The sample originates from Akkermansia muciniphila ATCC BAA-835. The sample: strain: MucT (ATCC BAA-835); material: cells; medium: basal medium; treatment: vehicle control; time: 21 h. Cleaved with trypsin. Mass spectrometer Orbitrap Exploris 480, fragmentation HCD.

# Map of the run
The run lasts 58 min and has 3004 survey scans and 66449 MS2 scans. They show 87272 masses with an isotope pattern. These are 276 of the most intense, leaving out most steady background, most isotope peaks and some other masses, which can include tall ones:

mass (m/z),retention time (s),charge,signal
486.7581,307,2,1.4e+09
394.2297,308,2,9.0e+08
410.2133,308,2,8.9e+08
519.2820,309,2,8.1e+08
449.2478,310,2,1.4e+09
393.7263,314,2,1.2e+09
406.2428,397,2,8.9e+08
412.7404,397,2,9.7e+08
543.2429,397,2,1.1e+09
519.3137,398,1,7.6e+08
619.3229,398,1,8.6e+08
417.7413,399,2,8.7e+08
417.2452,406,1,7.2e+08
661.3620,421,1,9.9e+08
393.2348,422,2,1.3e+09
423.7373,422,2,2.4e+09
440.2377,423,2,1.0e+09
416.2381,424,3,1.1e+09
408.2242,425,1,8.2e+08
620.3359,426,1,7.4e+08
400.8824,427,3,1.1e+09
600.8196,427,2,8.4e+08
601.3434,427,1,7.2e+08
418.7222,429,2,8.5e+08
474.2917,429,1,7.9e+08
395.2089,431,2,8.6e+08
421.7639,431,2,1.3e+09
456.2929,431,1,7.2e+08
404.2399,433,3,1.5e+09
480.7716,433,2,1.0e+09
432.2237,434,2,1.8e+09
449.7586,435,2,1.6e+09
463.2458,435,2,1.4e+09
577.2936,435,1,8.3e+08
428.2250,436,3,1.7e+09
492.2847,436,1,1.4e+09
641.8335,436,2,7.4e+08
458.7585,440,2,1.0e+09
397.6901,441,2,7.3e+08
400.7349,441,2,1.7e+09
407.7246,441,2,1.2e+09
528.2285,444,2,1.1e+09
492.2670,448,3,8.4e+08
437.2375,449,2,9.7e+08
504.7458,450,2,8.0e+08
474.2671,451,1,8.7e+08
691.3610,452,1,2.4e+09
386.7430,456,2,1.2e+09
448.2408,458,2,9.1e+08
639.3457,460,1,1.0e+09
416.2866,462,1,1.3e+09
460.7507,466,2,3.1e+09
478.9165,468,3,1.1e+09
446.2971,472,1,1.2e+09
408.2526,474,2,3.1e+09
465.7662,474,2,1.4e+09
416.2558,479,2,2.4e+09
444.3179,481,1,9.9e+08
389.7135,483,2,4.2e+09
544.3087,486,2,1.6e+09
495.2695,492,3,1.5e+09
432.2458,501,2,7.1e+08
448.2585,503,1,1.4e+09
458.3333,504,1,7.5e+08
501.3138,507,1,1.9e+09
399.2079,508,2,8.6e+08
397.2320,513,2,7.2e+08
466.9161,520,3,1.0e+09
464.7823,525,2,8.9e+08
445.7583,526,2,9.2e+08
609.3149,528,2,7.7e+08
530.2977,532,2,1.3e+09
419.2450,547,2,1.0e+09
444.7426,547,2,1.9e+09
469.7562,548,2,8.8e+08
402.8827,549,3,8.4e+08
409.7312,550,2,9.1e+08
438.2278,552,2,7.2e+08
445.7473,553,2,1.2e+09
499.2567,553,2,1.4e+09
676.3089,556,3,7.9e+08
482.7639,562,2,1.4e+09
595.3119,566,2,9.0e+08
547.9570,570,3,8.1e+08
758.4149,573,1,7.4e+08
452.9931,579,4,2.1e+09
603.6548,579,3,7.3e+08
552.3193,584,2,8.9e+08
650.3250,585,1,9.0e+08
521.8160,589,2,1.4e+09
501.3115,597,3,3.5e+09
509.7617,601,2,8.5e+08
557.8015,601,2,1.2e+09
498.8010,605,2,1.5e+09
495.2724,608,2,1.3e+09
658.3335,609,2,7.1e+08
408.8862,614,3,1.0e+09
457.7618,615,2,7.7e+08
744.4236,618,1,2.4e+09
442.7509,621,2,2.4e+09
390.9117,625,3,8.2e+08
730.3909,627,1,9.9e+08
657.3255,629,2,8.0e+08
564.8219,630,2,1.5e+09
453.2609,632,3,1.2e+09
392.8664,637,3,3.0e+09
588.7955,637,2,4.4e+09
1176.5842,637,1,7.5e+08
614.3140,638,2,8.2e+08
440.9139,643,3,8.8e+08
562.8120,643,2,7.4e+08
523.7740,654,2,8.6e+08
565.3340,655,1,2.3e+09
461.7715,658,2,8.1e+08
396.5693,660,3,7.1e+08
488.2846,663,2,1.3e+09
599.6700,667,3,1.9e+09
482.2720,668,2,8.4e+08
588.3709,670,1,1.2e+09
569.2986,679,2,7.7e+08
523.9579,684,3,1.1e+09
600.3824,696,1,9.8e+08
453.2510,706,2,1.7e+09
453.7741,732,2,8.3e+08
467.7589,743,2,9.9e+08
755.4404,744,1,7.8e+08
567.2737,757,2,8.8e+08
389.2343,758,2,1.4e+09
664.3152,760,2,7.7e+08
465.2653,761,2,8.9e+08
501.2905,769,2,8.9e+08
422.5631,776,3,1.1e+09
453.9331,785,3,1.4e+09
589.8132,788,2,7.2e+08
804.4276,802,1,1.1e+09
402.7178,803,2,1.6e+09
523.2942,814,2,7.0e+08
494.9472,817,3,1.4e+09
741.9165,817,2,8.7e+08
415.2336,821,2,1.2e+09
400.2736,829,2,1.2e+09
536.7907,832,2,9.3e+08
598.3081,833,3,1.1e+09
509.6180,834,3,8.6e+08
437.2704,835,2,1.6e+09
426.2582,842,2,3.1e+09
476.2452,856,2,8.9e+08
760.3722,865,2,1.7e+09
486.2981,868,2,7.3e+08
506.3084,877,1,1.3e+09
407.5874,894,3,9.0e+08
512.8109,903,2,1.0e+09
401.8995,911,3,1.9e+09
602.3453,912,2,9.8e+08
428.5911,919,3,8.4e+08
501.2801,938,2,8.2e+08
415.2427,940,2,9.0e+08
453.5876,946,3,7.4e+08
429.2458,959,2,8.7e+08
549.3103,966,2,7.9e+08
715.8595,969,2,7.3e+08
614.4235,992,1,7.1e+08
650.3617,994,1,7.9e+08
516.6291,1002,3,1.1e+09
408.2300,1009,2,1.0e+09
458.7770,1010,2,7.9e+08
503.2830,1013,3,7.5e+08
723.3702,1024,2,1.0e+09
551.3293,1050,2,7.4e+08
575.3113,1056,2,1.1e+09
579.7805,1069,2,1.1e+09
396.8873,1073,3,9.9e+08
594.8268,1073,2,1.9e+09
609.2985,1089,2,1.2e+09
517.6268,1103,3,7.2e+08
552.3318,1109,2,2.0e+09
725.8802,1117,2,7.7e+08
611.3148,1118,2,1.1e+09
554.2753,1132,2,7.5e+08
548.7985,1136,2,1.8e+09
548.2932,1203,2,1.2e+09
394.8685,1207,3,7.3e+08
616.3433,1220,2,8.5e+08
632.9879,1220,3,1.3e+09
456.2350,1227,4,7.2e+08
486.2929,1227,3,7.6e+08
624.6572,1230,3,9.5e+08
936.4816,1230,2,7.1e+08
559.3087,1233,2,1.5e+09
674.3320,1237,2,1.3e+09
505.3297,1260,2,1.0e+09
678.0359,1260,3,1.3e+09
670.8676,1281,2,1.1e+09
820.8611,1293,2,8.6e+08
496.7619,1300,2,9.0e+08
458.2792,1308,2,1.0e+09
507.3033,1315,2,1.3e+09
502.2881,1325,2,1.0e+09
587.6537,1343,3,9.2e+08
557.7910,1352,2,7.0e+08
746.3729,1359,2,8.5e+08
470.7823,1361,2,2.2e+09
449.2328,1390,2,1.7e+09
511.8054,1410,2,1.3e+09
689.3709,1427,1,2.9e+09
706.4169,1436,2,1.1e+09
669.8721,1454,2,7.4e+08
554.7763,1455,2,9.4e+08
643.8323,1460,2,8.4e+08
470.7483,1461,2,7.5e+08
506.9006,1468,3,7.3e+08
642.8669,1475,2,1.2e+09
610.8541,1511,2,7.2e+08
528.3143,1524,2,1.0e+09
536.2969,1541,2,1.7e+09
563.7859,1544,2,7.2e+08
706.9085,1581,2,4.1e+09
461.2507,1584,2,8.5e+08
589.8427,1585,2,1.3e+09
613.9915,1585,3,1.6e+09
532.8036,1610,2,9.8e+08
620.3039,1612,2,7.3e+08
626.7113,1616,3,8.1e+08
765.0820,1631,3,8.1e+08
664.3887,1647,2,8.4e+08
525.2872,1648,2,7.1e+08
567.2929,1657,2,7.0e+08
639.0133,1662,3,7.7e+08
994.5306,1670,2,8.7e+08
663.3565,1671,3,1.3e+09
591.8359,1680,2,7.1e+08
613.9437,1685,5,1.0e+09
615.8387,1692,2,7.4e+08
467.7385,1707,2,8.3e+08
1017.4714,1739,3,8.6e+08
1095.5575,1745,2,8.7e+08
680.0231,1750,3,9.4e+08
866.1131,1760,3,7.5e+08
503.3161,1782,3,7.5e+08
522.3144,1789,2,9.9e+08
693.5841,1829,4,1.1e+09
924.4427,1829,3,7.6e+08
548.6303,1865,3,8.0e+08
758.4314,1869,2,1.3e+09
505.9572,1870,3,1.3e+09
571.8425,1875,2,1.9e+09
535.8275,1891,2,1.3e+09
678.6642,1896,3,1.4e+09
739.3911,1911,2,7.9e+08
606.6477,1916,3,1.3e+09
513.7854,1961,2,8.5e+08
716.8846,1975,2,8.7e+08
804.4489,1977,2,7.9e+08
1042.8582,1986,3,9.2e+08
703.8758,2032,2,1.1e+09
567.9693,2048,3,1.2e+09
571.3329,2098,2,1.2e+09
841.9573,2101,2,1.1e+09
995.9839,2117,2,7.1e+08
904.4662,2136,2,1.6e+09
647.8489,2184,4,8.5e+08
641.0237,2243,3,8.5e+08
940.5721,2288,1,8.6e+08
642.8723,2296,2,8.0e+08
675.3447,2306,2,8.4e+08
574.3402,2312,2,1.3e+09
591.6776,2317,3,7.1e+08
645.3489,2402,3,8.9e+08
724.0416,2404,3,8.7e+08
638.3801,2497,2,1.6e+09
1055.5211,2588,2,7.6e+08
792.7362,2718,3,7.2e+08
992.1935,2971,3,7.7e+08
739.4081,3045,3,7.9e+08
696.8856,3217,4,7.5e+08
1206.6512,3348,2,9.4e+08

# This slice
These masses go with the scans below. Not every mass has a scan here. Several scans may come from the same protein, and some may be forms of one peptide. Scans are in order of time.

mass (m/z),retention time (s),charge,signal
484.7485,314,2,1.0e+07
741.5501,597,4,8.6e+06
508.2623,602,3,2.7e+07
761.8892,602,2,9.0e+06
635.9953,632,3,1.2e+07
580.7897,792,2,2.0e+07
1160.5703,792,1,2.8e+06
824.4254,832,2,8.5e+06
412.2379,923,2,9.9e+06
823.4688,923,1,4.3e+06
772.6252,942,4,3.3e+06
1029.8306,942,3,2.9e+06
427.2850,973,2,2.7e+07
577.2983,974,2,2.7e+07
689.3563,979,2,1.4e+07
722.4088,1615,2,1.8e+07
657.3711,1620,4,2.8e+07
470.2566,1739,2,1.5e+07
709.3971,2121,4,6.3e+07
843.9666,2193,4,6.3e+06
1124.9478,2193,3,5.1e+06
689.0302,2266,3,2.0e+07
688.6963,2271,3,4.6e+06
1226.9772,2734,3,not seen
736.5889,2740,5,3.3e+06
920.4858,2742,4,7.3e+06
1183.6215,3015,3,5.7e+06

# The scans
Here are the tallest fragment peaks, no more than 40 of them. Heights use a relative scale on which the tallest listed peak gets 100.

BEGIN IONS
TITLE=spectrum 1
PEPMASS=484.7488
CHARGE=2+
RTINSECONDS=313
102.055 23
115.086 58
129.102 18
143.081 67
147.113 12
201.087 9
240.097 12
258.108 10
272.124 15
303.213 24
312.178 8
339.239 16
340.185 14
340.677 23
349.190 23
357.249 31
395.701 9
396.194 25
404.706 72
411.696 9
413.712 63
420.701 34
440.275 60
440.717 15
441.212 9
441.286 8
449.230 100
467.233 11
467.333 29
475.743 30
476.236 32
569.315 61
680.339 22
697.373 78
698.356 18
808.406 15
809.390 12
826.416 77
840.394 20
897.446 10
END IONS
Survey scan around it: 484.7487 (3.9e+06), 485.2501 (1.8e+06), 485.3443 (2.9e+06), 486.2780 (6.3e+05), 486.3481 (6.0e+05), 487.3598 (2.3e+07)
Possible sequences: {"AAEQEHRK": 0.99}
Protein: Uncharacterized protein (Amuc_1985, B2UNT0)
Annotation: E immonium = 102.055, a2 = 115.086, y1-18 = 129.102, b2 = 143.081, y1 = 147.113, int(AE) = 201.087, int(EQ-18) = 240.097, int(EQ) = 258.108, b3 = 272.124, y2 = 303.213, y5-18^2 = 340.185, y5-17^2 = 340.677, y5^2 = 349.190, y6-18^2 = 404.706, b7^2 = 411.696, y6^2 = 413.712, y3 = 440.275, y7-17^2 = 440.717, y7^2 = 449.230, precursor-18^2 = 475.743, precursor-17^2 = 476.236, y4 = 569.315, y5 = 697.373, y6-18 = 808.406, y6-17 = 809.390, y6 = 826.416, y7 = 897.446

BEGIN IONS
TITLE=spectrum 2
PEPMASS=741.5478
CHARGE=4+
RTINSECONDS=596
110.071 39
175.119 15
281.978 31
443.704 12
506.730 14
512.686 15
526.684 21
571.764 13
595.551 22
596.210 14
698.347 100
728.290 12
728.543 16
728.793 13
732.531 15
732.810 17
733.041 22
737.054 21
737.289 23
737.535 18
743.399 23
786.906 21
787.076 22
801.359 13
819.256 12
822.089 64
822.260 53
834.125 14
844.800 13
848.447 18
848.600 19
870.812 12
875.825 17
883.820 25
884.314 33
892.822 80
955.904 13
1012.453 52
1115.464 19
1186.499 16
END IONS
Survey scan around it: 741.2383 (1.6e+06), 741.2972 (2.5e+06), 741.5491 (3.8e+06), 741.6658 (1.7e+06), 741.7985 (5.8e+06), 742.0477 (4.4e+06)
Possible sequences: none found

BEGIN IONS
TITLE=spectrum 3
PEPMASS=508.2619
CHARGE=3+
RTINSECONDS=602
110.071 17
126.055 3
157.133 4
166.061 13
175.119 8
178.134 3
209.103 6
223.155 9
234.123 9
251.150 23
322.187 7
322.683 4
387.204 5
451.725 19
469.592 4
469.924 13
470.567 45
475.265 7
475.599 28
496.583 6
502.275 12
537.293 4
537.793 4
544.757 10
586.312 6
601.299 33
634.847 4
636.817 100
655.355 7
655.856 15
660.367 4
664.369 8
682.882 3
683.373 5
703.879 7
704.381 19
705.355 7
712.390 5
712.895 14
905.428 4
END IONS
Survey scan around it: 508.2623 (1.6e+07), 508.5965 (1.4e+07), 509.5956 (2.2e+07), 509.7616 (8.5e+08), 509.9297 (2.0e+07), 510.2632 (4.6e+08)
Possible sequences: {"LHALADEEQANRR": 0.99}
Protein: Uncharacterized protein (Amuc_1985, B2UNT0)
Annotation: H immonium = 110.071, y1 = 175.119, int(HA) = 209.103, a2 = 223.155, b2 = 251.150, b3 = 322.187, y5^2 = 322.683, y6^2 = 387.204, y7^2 = 451.725, y12^3 = 470.567, y9^2 = 544.757, y10^2 = 601.299, y11^2 = 636.817

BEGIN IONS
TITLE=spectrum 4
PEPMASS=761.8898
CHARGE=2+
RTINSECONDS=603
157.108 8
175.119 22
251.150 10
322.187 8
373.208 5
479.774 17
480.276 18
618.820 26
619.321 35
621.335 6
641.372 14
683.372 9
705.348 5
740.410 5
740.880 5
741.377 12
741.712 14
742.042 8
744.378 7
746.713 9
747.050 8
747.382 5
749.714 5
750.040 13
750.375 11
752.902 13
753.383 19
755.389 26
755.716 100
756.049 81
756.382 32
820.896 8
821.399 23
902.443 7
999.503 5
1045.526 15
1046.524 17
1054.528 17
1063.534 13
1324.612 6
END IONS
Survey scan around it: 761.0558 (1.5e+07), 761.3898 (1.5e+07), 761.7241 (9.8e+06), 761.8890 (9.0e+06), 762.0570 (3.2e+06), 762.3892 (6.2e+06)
Same neutral mass as scan 3, at another charge and at about the same time. Recurring here: scan 3's b2, b3 and y1.
Possible sequences: {"LHALADEEQANRR": 0.99}
Protein: Uncharacterized protein (Amuc_1985, B2UNT0)
Annotation: y1-18 = 157.108, y1 = 175.119, b2 = 251.150, b3 = 322.187, b6 = 621.335, y12^2 = 705.348, b7 = 750.375, precursor-17^2 = 753.383, y6-18 = 755.389, y7 = 902.443

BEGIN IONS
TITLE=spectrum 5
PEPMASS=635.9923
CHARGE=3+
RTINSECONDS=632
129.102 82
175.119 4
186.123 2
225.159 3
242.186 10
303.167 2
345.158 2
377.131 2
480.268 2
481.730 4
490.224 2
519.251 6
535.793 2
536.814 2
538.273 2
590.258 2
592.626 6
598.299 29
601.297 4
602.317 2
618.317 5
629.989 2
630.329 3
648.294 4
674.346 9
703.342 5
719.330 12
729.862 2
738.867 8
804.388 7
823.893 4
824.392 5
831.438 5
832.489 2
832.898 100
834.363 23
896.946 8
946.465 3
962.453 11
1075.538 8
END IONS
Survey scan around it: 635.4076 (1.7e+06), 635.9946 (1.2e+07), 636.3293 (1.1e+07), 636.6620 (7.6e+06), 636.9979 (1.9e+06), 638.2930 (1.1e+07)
Possible sequences: {"LKGMESGKLKDAESQER": 0.90}
Protein: Uncharacterized protein (Amuc_1985, B2UNT0)
Annotation: y1 = 175.119, int(KG) = 186.123, b2-17 = 225.159, b2 = 242.186, y8^2 = 481.730, y4 = 519.251, b10^2 = 536.814, y9^2 = 538.273, y16^3 = 598.299, y10^2 = 602.317, precursor-18^3 = 629.989, precursor-18^3+i = 630.329, y5 = 648.294, y12^2 = 674.346, b7 = 703.342, y6 = 719.330, y13-18^2 = 729.862, y13^2 = 738.867, y14^2 = 804.388, y15-18^2 = 823.893, y15-17^2 = 824.392, b8 = 831.438, y15^2 = 832.898, y7 = 834.363, y16^2 = 896.946, y8 = 962.453, y9 = 1075.538

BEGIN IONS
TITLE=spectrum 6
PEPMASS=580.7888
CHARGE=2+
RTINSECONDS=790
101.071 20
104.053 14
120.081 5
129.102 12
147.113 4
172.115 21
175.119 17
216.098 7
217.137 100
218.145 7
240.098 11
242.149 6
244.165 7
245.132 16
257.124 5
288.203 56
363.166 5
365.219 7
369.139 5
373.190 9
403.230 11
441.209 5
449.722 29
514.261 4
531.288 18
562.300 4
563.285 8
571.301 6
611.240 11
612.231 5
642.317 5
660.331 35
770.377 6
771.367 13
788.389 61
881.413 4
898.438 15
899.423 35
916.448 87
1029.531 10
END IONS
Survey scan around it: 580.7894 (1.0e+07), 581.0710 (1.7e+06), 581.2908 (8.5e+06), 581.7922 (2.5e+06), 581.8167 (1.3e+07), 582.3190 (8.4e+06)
Possible sequences: {"MIQQEQDIR": 0.99}
Protein: Uncharacterized protein (Amuc_1985, B2UNT0)
Annotation: Q immonium = 101.071, M immonium = 104.053, y1 = 175.119, a2 = 217.137, int(IQ) = 242.149, b2 = 245.132, int(QQ) = 257.124, y2 = 288.203, b3 = 373.190, y3 = 403.230, y7-18^2 = 449.722, y4-17 = 514.261, y4 = 531.288, y5-18 = 642.317, y5 = 660.331, y6-18 = 770.377, y6-17 = 771.367, y6 = 788.389, y7-18 = 898.438, y7-17 = 899.423, y7 = 916.448, y8 = 1029.531

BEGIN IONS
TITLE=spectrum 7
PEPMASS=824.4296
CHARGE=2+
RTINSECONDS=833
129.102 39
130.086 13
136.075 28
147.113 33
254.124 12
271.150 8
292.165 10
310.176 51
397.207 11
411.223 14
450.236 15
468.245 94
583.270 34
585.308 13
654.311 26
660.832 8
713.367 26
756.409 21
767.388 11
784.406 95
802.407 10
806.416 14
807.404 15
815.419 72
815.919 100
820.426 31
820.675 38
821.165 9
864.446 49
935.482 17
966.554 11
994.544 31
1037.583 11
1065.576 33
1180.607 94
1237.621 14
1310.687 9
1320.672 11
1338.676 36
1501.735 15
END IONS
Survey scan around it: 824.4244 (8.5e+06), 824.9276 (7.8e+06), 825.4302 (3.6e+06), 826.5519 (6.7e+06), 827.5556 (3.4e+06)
Possible sequences: {"NRVSQQAPLADGTYK": 0.99}
Protein: Uncharacterized protein (Amuc_1985, B2UNT0)
Annotation: y1-18 = 129.102, y1-17 = 130.086, Y immonium = 136.075, y1 = 147.113, b2-17 = 254.124, b2 = 271.150, y2-18 = 292.165, y2 = 310.176, int(PLAD) = 397.207, y3 = 411.223, y4-18 = 450.236, y4 = 468.245, y5 = 583.270, b5 = 585.308, y6 = 654.311, b13-18^2 = 660.832, b6 = 713.367, a7 = 756.409, y7 = 767.388, b7 = 784.406, precursor-18^2 = 815.419, precursor-17^2 = 815.919, y8 = 864.446, y9 = 935.482, b9 = 994.544, a10 = 1037.583, b10 = 1065.576, b11 = 1180.607, b12 = 1237.621, a13 = 1310.687, b13-18 = 1320.672, b13 = 1338.676, b14 = 1501.735

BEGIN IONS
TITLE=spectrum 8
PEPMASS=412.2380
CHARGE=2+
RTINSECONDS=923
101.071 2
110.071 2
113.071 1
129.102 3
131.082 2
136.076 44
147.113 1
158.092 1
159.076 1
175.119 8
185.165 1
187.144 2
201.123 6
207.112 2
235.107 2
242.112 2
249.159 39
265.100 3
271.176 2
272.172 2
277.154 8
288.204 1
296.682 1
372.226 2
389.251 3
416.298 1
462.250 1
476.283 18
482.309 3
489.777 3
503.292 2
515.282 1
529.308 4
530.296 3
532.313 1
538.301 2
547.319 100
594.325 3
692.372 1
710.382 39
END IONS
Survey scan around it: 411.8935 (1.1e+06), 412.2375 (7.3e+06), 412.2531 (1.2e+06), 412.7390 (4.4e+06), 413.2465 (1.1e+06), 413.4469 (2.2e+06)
Possible sequences: {"LYASTLR": 0.99}
Protein: Uncharacterized protein (Amuc_1985, B2UNT0)
Annotation: int(AS-28) = 131.082, Y immonium = 136.076, y1-17 = 158.092, int(AS) = 159.076, y1 = 175.119, int(YA-28) = 207.112, int(YA) = 235.107, a2 = 249.159, y2-17 = 271.176, b2 = 277.154, y2 = 288.204, y3-17 = 372.226, y3 = 389.251, y4 = 476.283, y5-18 = 529.308, y5-17 = 530.296, y5 = 547.319, y6-18 = 692.372, y6 = 710.382

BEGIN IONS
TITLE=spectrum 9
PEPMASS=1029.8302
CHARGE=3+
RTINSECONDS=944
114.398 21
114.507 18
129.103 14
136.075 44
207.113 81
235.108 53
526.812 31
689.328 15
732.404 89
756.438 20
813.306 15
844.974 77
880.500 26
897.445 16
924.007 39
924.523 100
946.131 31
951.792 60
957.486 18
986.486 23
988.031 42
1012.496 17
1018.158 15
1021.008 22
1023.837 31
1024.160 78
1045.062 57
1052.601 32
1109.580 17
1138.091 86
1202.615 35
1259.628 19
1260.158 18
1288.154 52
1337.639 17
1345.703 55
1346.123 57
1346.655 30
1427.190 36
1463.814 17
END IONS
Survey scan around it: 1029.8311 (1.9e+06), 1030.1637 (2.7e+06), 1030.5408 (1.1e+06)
Possible sequences: {"SFYDGNEGENGASAPKPAGADKPAPGLRGEK": 0.99}
Protein: Uncharacterized protein (Amuc_1985, B2UNT0)
Annotation: y1-18 = 129.103, Y immonium = 136.075, a2 = 207.113, b2 = 235.108, y10^2 = 526.812, y15^2 = 732.404, y7 = 756.438, b7 = 813.306, y17^2 = 844.974, y18^2 = 880.500, y28^3 = 897.445, y19^2 = 924.007, y9 = 924.523, y29^3 = 951.792, y21^2 = 988.031, precursor-18^3 = 1023.837, precursor-17^3 = 1024.160, y22^2 = 1045.062, y23^2 = 1109.580, y24^2 = 1138.091, y25^2 = 1202.615, y26^2 = 1259.628, y27^2 = 1288.154, y29^2 = 1427.190, y15 = 1463.814

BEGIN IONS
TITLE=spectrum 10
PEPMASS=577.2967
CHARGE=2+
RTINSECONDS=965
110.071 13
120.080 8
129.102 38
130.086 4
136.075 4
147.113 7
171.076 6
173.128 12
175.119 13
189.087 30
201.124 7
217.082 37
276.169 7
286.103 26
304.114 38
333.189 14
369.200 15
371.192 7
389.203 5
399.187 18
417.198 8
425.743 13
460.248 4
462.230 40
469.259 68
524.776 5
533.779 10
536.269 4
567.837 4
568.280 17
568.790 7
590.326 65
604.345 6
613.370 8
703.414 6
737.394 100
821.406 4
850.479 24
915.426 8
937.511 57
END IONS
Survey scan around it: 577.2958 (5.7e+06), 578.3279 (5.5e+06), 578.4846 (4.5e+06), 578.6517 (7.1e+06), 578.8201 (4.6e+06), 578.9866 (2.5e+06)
Possible sequences: {"SESLFKEASR": 0.99}
Protein: Uncharacterized protein (Amuc_1985, B2UNT0)
Annotation: F immonium = 120.080, int(SL-28) = 173.128, y1 = 175.119, a2 = 189.087, int(SL) = 201.124, b2 = 217.082, int(FK) = 276.169, b3-18 = 286.103, b3 = 304.114, y3 = 333.189, y6^2 = 369.200, a4 = 389.203, b4-18 = 399.187, b4 = 417.198, y7^2 = 425.743, y4 = 462.230, y8^2 = 469.259, y9-18^2 = 524.776, y9^2 = 533.779, y5 = 590.326, y6 = 737.394, b7 = 821.406, y7 = 850.479, y8 = 937.511

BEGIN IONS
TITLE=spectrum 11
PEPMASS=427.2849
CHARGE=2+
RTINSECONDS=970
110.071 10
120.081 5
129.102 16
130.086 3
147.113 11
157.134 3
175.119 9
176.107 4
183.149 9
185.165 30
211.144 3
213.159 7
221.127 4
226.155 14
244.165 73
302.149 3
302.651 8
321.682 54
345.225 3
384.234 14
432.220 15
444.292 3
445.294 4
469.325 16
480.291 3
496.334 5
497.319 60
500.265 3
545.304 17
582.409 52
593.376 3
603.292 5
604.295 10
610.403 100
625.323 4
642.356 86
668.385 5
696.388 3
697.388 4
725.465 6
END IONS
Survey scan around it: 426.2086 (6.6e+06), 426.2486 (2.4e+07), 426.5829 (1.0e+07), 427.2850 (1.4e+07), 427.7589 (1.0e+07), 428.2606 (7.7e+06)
Possible sequences: {"RLNIIPK": 0.99}
Protein: Uncharacterized protein (Amuc_1985, B2UNT0)
Annotation: y1-18 = 129.102, y1-17 = 130.086, y1 = 147.113, y2-18 = 226.155, y2 = 244.165, b6-18^2 = 345.225, b3 = 384.234, a4 = 469.325, b4-17 = 480.291, b4 = 497.319, a5 = 582.409, b5-17 = 593.376, b5 = 610.403

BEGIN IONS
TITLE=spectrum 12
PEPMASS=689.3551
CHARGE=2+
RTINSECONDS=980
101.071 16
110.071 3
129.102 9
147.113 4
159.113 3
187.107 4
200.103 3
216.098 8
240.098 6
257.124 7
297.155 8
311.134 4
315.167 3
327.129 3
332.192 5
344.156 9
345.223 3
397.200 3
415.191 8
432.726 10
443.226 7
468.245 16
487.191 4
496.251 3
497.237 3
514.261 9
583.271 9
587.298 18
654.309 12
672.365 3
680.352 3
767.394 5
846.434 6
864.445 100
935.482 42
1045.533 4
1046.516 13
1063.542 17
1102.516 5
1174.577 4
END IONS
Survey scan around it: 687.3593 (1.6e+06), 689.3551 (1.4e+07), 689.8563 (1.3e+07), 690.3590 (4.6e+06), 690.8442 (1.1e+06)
Against scan 7, this peptide measures about 270.15 Da lighter. Recurring here: scan 7's y1, y4, y5, y6, y7, y8 and y9. Moved by the same mass: scan 7's b5 to 315.167 (b3 here), b6 to 443.226 (b4 here), b7 to 514.261 (b5 here).
Possible sequences: {"VSQQAPLADGTYK": 0.99}
Protein: Uncharacterized protein (Amuc_1985, B2UNT0)
Annotation: Q immonium = 101.071, y1-18 = 129.102, y1 = 147.113, a2 = 159.113, b2 = 187.107, int(QA) = 200.103, int(SQ) = 216.098, int(QQ) = 257.124, b3-18 = 297.155, b3 = 315.167, int(SQQ) = 344.156, int(SQQA) = 415.191, y8^2 = 432.726, b4 = 443.226, y4 = 468.245, b5-18 = 496.251, b5-17 = 497.237, b5 = 514.261, y5 = 583.271, y11-18^2 = 587.298, y6 = 654.309, precursor-18^2 = 680.352, y7 = 767.394, y8-18 = 846.434, y8 = 864.445, y9 = 935.482, y10-18 = 1045.533, y10-17 = 1046.516, y10 = 1063.542, y11-17 = 1174.577

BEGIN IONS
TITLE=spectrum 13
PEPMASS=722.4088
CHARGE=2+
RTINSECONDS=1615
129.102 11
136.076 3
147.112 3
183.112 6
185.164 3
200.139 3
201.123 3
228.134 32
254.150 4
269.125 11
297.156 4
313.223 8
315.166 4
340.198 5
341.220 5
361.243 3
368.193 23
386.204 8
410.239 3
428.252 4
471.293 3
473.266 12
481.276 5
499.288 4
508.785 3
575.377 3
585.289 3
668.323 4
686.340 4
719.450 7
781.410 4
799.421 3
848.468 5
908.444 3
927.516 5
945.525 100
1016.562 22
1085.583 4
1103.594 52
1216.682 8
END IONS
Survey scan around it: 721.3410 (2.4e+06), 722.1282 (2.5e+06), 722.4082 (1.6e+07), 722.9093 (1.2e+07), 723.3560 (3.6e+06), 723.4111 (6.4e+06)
Possible sequences: {"AGVISAPEGSTLTLK": 0.99}
Protein: Uncharacterized protein (Amuc_1985, B2UNT0)
Annotation: y1-18 = 129.102, y1 = 147.112, int(IS-18) = 183.112, a3 = 200.139, int(IS) = 201.123, b3 = 228.134, a4 = 313.223, b4 = 341.220, y3 = 361.243, b5-18 = 410.239, b5 = 428.252, a6 = 471.293, y9^2 = 473.266, b6-18 = 481.276, b6 = 499.288, y10^2 = 508.785, y5 = 575.377, int(PEGSTL) = 585.289, y8 = 848.468, y9-18 = 927.516, y9 = 945.525, y10 = 1016.562, y11-18 = 1085.583, y11 = 1103.594, y12 = 1216.682

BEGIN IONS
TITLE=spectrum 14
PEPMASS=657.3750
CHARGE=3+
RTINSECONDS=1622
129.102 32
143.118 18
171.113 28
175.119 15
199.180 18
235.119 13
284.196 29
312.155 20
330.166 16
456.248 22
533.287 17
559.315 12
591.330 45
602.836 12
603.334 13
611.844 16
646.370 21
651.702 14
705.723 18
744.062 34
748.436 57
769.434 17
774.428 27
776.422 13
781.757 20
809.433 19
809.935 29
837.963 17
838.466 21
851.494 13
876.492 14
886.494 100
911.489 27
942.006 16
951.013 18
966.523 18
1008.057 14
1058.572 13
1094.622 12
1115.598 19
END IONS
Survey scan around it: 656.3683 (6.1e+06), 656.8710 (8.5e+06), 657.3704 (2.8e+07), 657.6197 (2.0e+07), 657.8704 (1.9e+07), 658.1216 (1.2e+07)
Possible sequences: {"IRLEPIEDKQPSIYLR": 0.90}
Protein: Uncharacterized protein (Amuc_1985, B2UNT0)
Annotation: y1 = 175.119, b10-18^2 = 602.836, b10-17^2 = 603.334, b10^2 = 611.844, precursor-17^3 = 651.702, y6 = 748.436, b7 = 851.494, y7 = 876.492, b8 = 966.523, b9 = 1094.622
Likely interfering peptide: IGLIDTLEPHELKQKHQIAGMVR, 4+, precursor 657.37. Ions: b2 = 171.113, b3 = 284.196, y5 = 533.287, y6 = 646.370, y7 = 774.428, y8 = 911.489

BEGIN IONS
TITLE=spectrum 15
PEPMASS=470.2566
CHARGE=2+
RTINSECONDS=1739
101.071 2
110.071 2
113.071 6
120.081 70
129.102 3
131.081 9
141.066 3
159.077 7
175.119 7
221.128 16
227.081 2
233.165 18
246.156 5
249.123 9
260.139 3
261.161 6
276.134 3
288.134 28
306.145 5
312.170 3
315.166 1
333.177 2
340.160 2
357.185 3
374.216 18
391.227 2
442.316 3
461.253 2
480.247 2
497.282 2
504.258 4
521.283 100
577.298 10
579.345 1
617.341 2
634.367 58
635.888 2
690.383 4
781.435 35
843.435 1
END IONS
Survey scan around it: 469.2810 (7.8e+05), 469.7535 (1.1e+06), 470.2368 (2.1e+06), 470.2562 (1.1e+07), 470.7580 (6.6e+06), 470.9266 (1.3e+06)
Possible sequences: {"GTFLFQAR": 0.99}
Protein: Uncharacterized protein (Amuc_1985, B2UNT0)
Annotation: Q immonium = 101.071, F immonium = 120.081, a2 = 131.081, b2-18 = 141.066, b2 = 159.077, y1 = 175.119, int(TF-28) = 221.128, int(FL-28) = 233.165, y2 = 246.156, int(TF) = 249.123, int(FL) = 261.161, int(FQ) = 276.134, b3-18 = 288.134, b3 = 306.145, y3-17 = 357.185, y3 = 374.216, precursor-18^2 = 461.253, y4-17 = 504.258, y4 = 521.283, y5-17 = 617.341, y5 = 634.367, y6 = 781.435

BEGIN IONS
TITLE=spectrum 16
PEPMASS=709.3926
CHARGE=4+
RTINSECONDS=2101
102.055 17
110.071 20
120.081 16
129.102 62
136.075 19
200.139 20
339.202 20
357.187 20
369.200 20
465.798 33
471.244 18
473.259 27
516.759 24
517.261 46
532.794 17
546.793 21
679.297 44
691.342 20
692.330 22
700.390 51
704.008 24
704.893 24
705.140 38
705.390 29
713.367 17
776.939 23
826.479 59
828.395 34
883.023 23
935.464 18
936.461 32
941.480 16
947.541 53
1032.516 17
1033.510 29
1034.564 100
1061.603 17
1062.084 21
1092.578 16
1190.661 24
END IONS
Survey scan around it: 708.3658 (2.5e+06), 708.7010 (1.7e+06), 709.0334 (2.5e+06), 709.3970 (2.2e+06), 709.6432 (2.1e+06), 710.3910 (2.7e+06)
Possible sequences: {"LISRTDAALGDRLLGVIELDSEKHGR": 0.90}
Protein: Uncharacterized protein (Amuc_1985, B2UNT0)
Annotation: E immonium = 102.055, H immonium = 110.071, y6^2 = 357.187, y3 = 369.200, y8^2 = 471.244, precursor-18^4 = 704.893, precursor-17^4 = 705.140, precursor-17^4+i = 705.390, y6 = 713.367, b15^2 = 776.939, b16^2 = 826.479, y7 = 828.395, b17^2 = 883.023, y8 = 941.480, b18^2 = 947.541, b20^2 = 1061.603

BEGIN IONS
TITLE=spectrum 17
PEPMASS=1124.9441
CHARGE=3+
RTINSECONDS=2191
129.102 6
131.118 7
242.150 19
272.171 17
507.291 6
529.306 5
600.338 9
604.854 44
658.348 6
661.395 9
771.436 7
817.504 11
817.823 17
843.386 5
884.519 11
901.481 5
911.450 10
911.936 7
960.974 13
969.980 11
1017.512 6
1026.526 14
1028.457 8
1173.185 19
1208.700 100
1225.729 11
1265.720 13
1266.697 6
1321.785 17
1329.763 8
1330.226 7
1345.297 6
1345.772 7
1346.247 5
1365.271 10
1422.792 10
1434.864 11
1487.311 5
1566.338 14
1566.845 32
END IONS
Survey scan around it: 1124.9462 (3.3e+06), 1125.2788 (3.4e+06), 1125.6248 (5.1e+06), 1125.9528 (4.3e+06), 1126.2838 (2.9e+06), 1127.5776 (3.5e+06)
Possible sequences: {"LQSAEDAQGQPLRVDGSSVIIPNILLEKEPR": 0.99}
Protein: Uncharacterized protein (Amuc_1985, B2UNT0)
Annotation: b2 = 242.150, y2 = 272.171, y4 = 529.306, y10^2 = 604.854, y5 = 658.348, y11^2 = 661.395, y6 = 771.436, b8 = 843.386, y7 = 884.519, b18-17^2 = 911.936, b19-18^2 = 960.974, b19^2 = 969.980, b20-18^2 = 1017.512, b20^2 = 1026.526, b10 = 1028.457, y21^2 = 1173.185, y10 = 1208.700, y23^2 = 1265.720, y11 = 1321.785, y24^2 = 1329.763, y25^2 = 1365.271, y26^2 = 1422.792, y12 = 1434.864, y27^2 = 1487.311, y29^2 = 1566.338, y29^2+i = 1566.845

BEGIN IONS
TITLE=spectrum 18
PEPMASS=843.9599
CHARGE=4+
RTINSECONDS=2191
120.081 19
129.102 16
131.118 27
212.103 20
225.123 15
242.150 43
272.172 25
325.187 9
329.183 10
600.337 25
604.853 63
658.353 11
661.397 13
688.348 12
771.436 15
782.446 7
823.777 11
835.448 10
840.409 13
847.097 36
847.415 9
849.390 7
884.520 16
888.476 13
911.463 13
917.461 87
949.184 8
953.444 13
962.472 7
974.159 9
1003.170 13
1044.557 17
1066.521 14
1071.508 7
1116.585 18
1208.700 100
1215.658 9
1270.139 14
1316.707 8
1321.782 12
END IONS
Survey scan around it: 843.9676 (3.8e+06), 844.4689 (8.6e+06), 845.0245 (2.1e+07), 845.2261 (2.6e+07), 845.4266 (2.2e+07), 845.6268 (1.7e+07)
Same neutral mass as scan 17, in a different charge state and at about the same time. Shared peaks include scan 17's y2, y5, y6, y7, y10, y10^2, y11 and y11^2.
Possible sequences: {"LQSAEDAQGQPLRVDGSSVIIPNILLEKEPR": 0.90}
Protein: Uncharacterized protein (Amuc_1985, B2UNT0)
Annotation: int(PN) = 212.103, b2-17 = 225.123, b2 = 242.150, y2 = 272.172, int(IPN) = 325.187, b3 = 329.183, y10^2 = 604.853, y5 = 658.353, y11^2 = 661.397, y6 = 771.436, y7 = 884.520, y29^3 = 1044.557, y10 = 1208.700, y11 = 1321.782

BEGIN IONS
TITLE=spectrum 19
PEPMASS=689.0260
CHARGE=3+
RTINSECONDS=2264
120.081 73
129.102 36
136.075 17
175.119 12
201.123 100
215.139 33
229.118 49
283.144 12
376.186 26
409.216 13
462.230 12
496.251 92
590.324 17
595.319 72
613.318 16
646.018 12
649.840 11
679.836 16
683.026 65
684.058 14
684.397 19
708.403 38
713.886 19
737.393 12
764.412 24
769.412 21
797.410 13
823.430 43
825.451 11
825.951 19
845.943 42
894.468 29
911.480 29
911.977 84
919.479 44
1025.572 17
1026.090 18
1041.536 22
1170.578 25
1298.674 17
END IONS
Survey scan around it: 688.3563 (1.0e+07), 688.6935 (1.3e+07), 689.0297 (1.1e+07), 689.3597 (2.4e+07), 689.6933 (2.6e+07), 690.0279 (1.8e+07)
Possible sequences: {"ELGDLLN[Deamidated]RSESLFKEASR": 0.25, "ELGDLLNR[Deamidated]SESLFKEASR": 0.10}
Localization is not certain.
Protein: Uncharacterized protein (Amuc_1985, B2UNT0), if the peptide is right
Annotation (first sequence): F immonium = 120.081, y1 = 175.119, a2 = 215.139, y4 = 462.230, y5 = 590.324, precursor-18^3 = 683.026, y6 = 737.393, y13^2 = 769.412, y14^2 = 825.951, b8-18 = 894.468, y16^2 = 911.977

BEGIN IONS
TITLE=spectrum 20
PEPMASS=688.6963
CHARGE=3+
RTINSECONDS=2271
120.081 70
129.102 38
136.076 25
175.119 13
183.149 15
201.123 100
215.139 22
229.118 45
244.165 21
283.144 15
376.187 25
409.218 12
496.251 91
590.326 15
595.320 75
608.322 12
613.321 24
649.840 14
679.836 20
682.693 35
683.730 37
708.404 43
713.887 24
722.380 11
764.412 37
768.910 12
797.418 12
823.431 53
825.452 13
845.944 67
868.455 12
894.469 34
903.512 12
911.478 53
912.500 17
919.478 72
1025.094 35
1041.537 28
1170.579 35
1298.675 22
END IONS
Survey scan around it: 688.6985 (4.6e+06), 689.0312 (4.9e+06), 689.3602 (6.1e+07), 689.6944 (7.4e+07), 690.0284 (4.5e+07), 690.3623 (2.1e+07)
Possible sequences: {"ELGDLLNRSESLFKEASR": 0.90}
Protein: Uncharacterized protein (Amuc_1985, B2UNT0)
Annotation: F immonium = 120.081, y1 = 175.119, a2 = 215.139, y5 = 590.326, precursor-18^3 = 682.693, y13^2 = 768.910, y14^2 = 825.452, b8-17 = 894.469

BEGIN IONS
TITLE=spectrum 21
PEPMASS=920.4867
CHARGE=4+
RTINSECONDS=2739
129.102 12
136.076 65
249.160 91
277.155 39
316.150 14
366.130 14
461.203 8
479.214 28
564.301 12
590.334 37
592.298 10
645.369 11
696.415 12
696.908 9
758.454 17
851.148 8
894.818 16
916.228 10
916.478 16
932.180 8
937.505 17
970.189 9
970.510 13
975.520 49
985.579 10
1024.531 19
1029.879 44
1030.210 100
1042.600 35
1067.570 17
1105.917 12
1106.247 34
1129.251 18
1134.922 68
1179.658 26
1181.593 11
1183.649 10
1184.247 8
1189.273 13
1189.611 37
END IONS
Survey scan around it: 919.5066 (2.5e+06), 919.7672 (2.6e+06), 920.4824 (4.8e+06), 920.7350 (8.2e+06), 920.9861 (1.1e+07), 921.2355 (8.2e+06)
Possible sequences: {"IYSDLYNQMNAFSLRDKLDLVHGNILNAITAR": 0.99}
Protein: Uncharacterized protein (Amuc_1985, B2UNT0)
Annotation: Y immonium = 136.076, a2 = 249.160, b2 = 277.155, int(SDL) = 316.150, int(YSD) = 366.130, b4-18 = 461.203, b4 = 479.214, a5 = 564.301, y11^2 = 590.334, b5 = 592.298, y6 = 645.369, y13^2 = 696.415, y7 = 758.454, y23^3 = 851.148, y24^3 = 894.818, precursor-17^4 = 916.228, precursor-17^4+i = 916.478, y25^3 = 937.505, y26^3 = 975.520, y9 = 985.579, y27^3 = 1029.879, y27^3+i = 1030.210, y10 = 1042.600, y28^3 = 1067.570, y29^3 = 1105.917, y29^3+i = 1106.247, y30^3 = 1134.922, y11 = 1179.658, y31^3 = 1189.273, y31^3+i = 1189.611

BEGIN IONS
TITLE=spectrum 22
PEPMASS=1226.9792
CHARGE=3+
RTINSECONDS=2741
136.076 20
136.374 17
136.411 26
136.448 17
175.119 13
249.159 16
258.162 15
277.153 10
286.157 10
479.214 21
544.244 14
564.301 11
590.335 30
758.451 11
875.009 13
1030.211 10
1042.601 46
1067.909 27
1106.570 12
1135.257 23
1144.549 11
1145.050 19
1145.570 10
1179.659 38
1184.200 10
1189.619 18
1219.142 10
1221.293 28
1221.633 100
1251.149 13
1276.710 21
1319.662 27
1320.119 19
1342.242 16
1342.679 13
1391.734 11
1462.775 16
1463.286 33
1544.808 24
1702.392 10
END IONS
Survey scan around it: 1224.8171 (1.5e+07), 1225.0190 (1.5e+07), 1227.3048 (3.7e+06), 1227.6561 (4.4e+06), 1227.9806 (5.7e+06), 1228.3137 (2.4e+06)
Same neutral mass as scan 21, in a different charge state and at about the same time. Shared peaks include that scan's b2, b4, y7, y10, y11 and y11^2.
Possible sequences: {"IYSDLYNQMNAFSLRDKLDLVHGNILNAITAR": 0.90}
Protein: Uncharacterized protein (Amuc_1985, B2UNT0)
Annotation: Y immonium = 136.076, y1 = 175.119, a2 = 249.159, b2 = 277.153, b4 = 479.214, y11^2 = 590.335, y7 = 758.451, y10 = 1042.601, b19^2 = 1144.549, b19^2+i = 1145.050, y11 = 1179.659, precursor-17^3 = 1221.293, precursor-17^3+i = 1221.633, y26^2 = 1462.775, y26^2+i = 1463.286

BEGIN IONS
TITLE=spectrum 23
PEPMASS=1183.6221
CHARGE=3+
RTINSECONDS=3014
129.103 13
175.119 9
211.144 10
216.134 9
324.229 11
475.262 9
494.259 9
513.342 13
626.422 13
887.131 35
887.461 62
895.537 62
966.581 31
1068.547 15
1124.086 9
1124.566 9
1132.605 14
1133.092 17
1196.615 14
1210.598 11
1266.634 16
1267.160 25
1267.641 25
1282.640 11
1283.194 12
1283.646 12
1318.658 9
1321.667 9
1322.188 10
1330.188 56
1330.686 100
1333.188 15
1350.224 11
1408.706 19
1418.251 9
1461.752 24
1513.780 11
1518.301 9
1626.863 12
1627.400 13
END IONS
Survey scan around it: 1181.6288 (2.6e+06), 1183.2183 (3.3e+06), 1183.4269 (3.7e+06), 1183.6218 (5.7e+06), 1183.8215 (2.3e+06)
Possible sequences: unassigned

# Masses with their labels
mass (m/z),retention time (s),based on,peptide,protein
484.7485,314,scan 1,AAEQEHRK,Uncharacterized protein (B2UNT0)
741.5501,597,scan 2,not assigned,-
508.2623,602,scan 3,LHALADEEQANRR,Uncharacterized protein (B2UNT0)
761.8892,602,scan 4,LHALADEEQANRR,Uncharacterized protein (B2UNT0)
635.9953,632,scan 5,LKGMESGKLKDAESQER,Uncharacterized protein (B2UNT0)
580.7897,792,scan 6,MIQQEQDIR,Uncharacterized protein (B2UNT0)
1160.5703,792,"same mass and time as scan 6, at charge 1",MIQQEQDIR,Uncharacterized protein (B2UNT0)
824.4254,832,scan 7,NRVSQQAPLADGTYK,Uncharacterized protein (B2UNT0)
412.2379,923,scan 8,LYASTLR,Uncharacterized protein (B2UNT0)
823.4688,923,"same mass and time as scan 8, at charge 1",LYASTLR,Uncharacterized protein (B2UNT0)
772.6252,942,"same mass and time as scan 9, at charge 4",SFYDGNEGENGASAPKPAGADKPAPGLRGEK,Uncharacterized protein (B2UNT0)
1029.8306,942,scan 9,SFYDGNEGENGASAPKPAGADKPAPGLRGEK,Uncharacterized protein (B2UNT0)
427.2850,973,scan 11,RLNIIPK,Uncharacterized protein (B2UNT0)
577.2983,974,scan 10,SESLFKEASR,Uncharacterized protein (B2UNT0)
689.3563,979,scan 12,VSQQAPLADGTYK,Uncharacterized protein (B2UNT0)
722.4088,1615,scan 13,AGVISAPEGSTLTLK,Uncharacterized protein (B2UNT0)
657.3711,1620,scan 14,IRLEPIEDKQPSIYLR,Uncharacterized protein (B2UNT0)
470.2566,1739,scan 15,GTFLFQAR,Uncharacterized protein (B2UNT0)
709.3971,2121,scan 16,LISRTDAALGDRLLGVIELDSEKHGR,Uncharacterized protein (B2UNT0)
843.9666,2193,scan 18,LQSAEDAQGQPLRVDGSSVIIPNILLEKEPR,Uncharacterized protein (B2UNT0)
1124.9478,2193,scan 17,LQSAEDAQGQPLRVDGSSVIIPNILLEKEPR,Uncharacterized protein (B2UNT0)
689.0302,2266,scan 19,ELGDLLN[Deamidated]RSESLFKEASR (only a guess),"Uncharacterized protein (B2UNT0), if the peptide is right"
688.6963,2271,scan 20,ELGDLLNRSESLFKEASR,Uncharacterized protein (B2UNT0)
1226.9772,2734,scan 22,IYSDLYNQMNAFSLRDKLDLVHGNILNAITAR,Uncharacterized protein (B2UNT0)
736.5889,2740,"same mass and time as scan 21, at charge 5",IYSDLYNQMNAFSLRDKLDLVHGNILNAITAR,Uncharacterized protein (B2UNT0)
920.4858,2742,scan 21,IYSDLYNQMNAFSLRDKLDLVHGNILNAITAR,Uncharacterized protein (B2UNT0)
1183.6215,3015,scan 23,not assigned,-

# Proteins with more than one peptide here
- Scans 1, 3, 4, 5, 6, 7, 8, 9, 10, 11, 12, 13, 14, 15, 16, 17, 18, 20, 21 and 22: 17 peptides of Uncharacterized protein (Amuc_1985, B2UNT0). These scans cover residues 68-93, 211-225, 247-253, 282-296, 303-333, 353-368, 406-436, 450-457, 529-576, 733-764, 771-777, 821-829 and 834-841 of its 848 residues. Scan 19 may belong here too.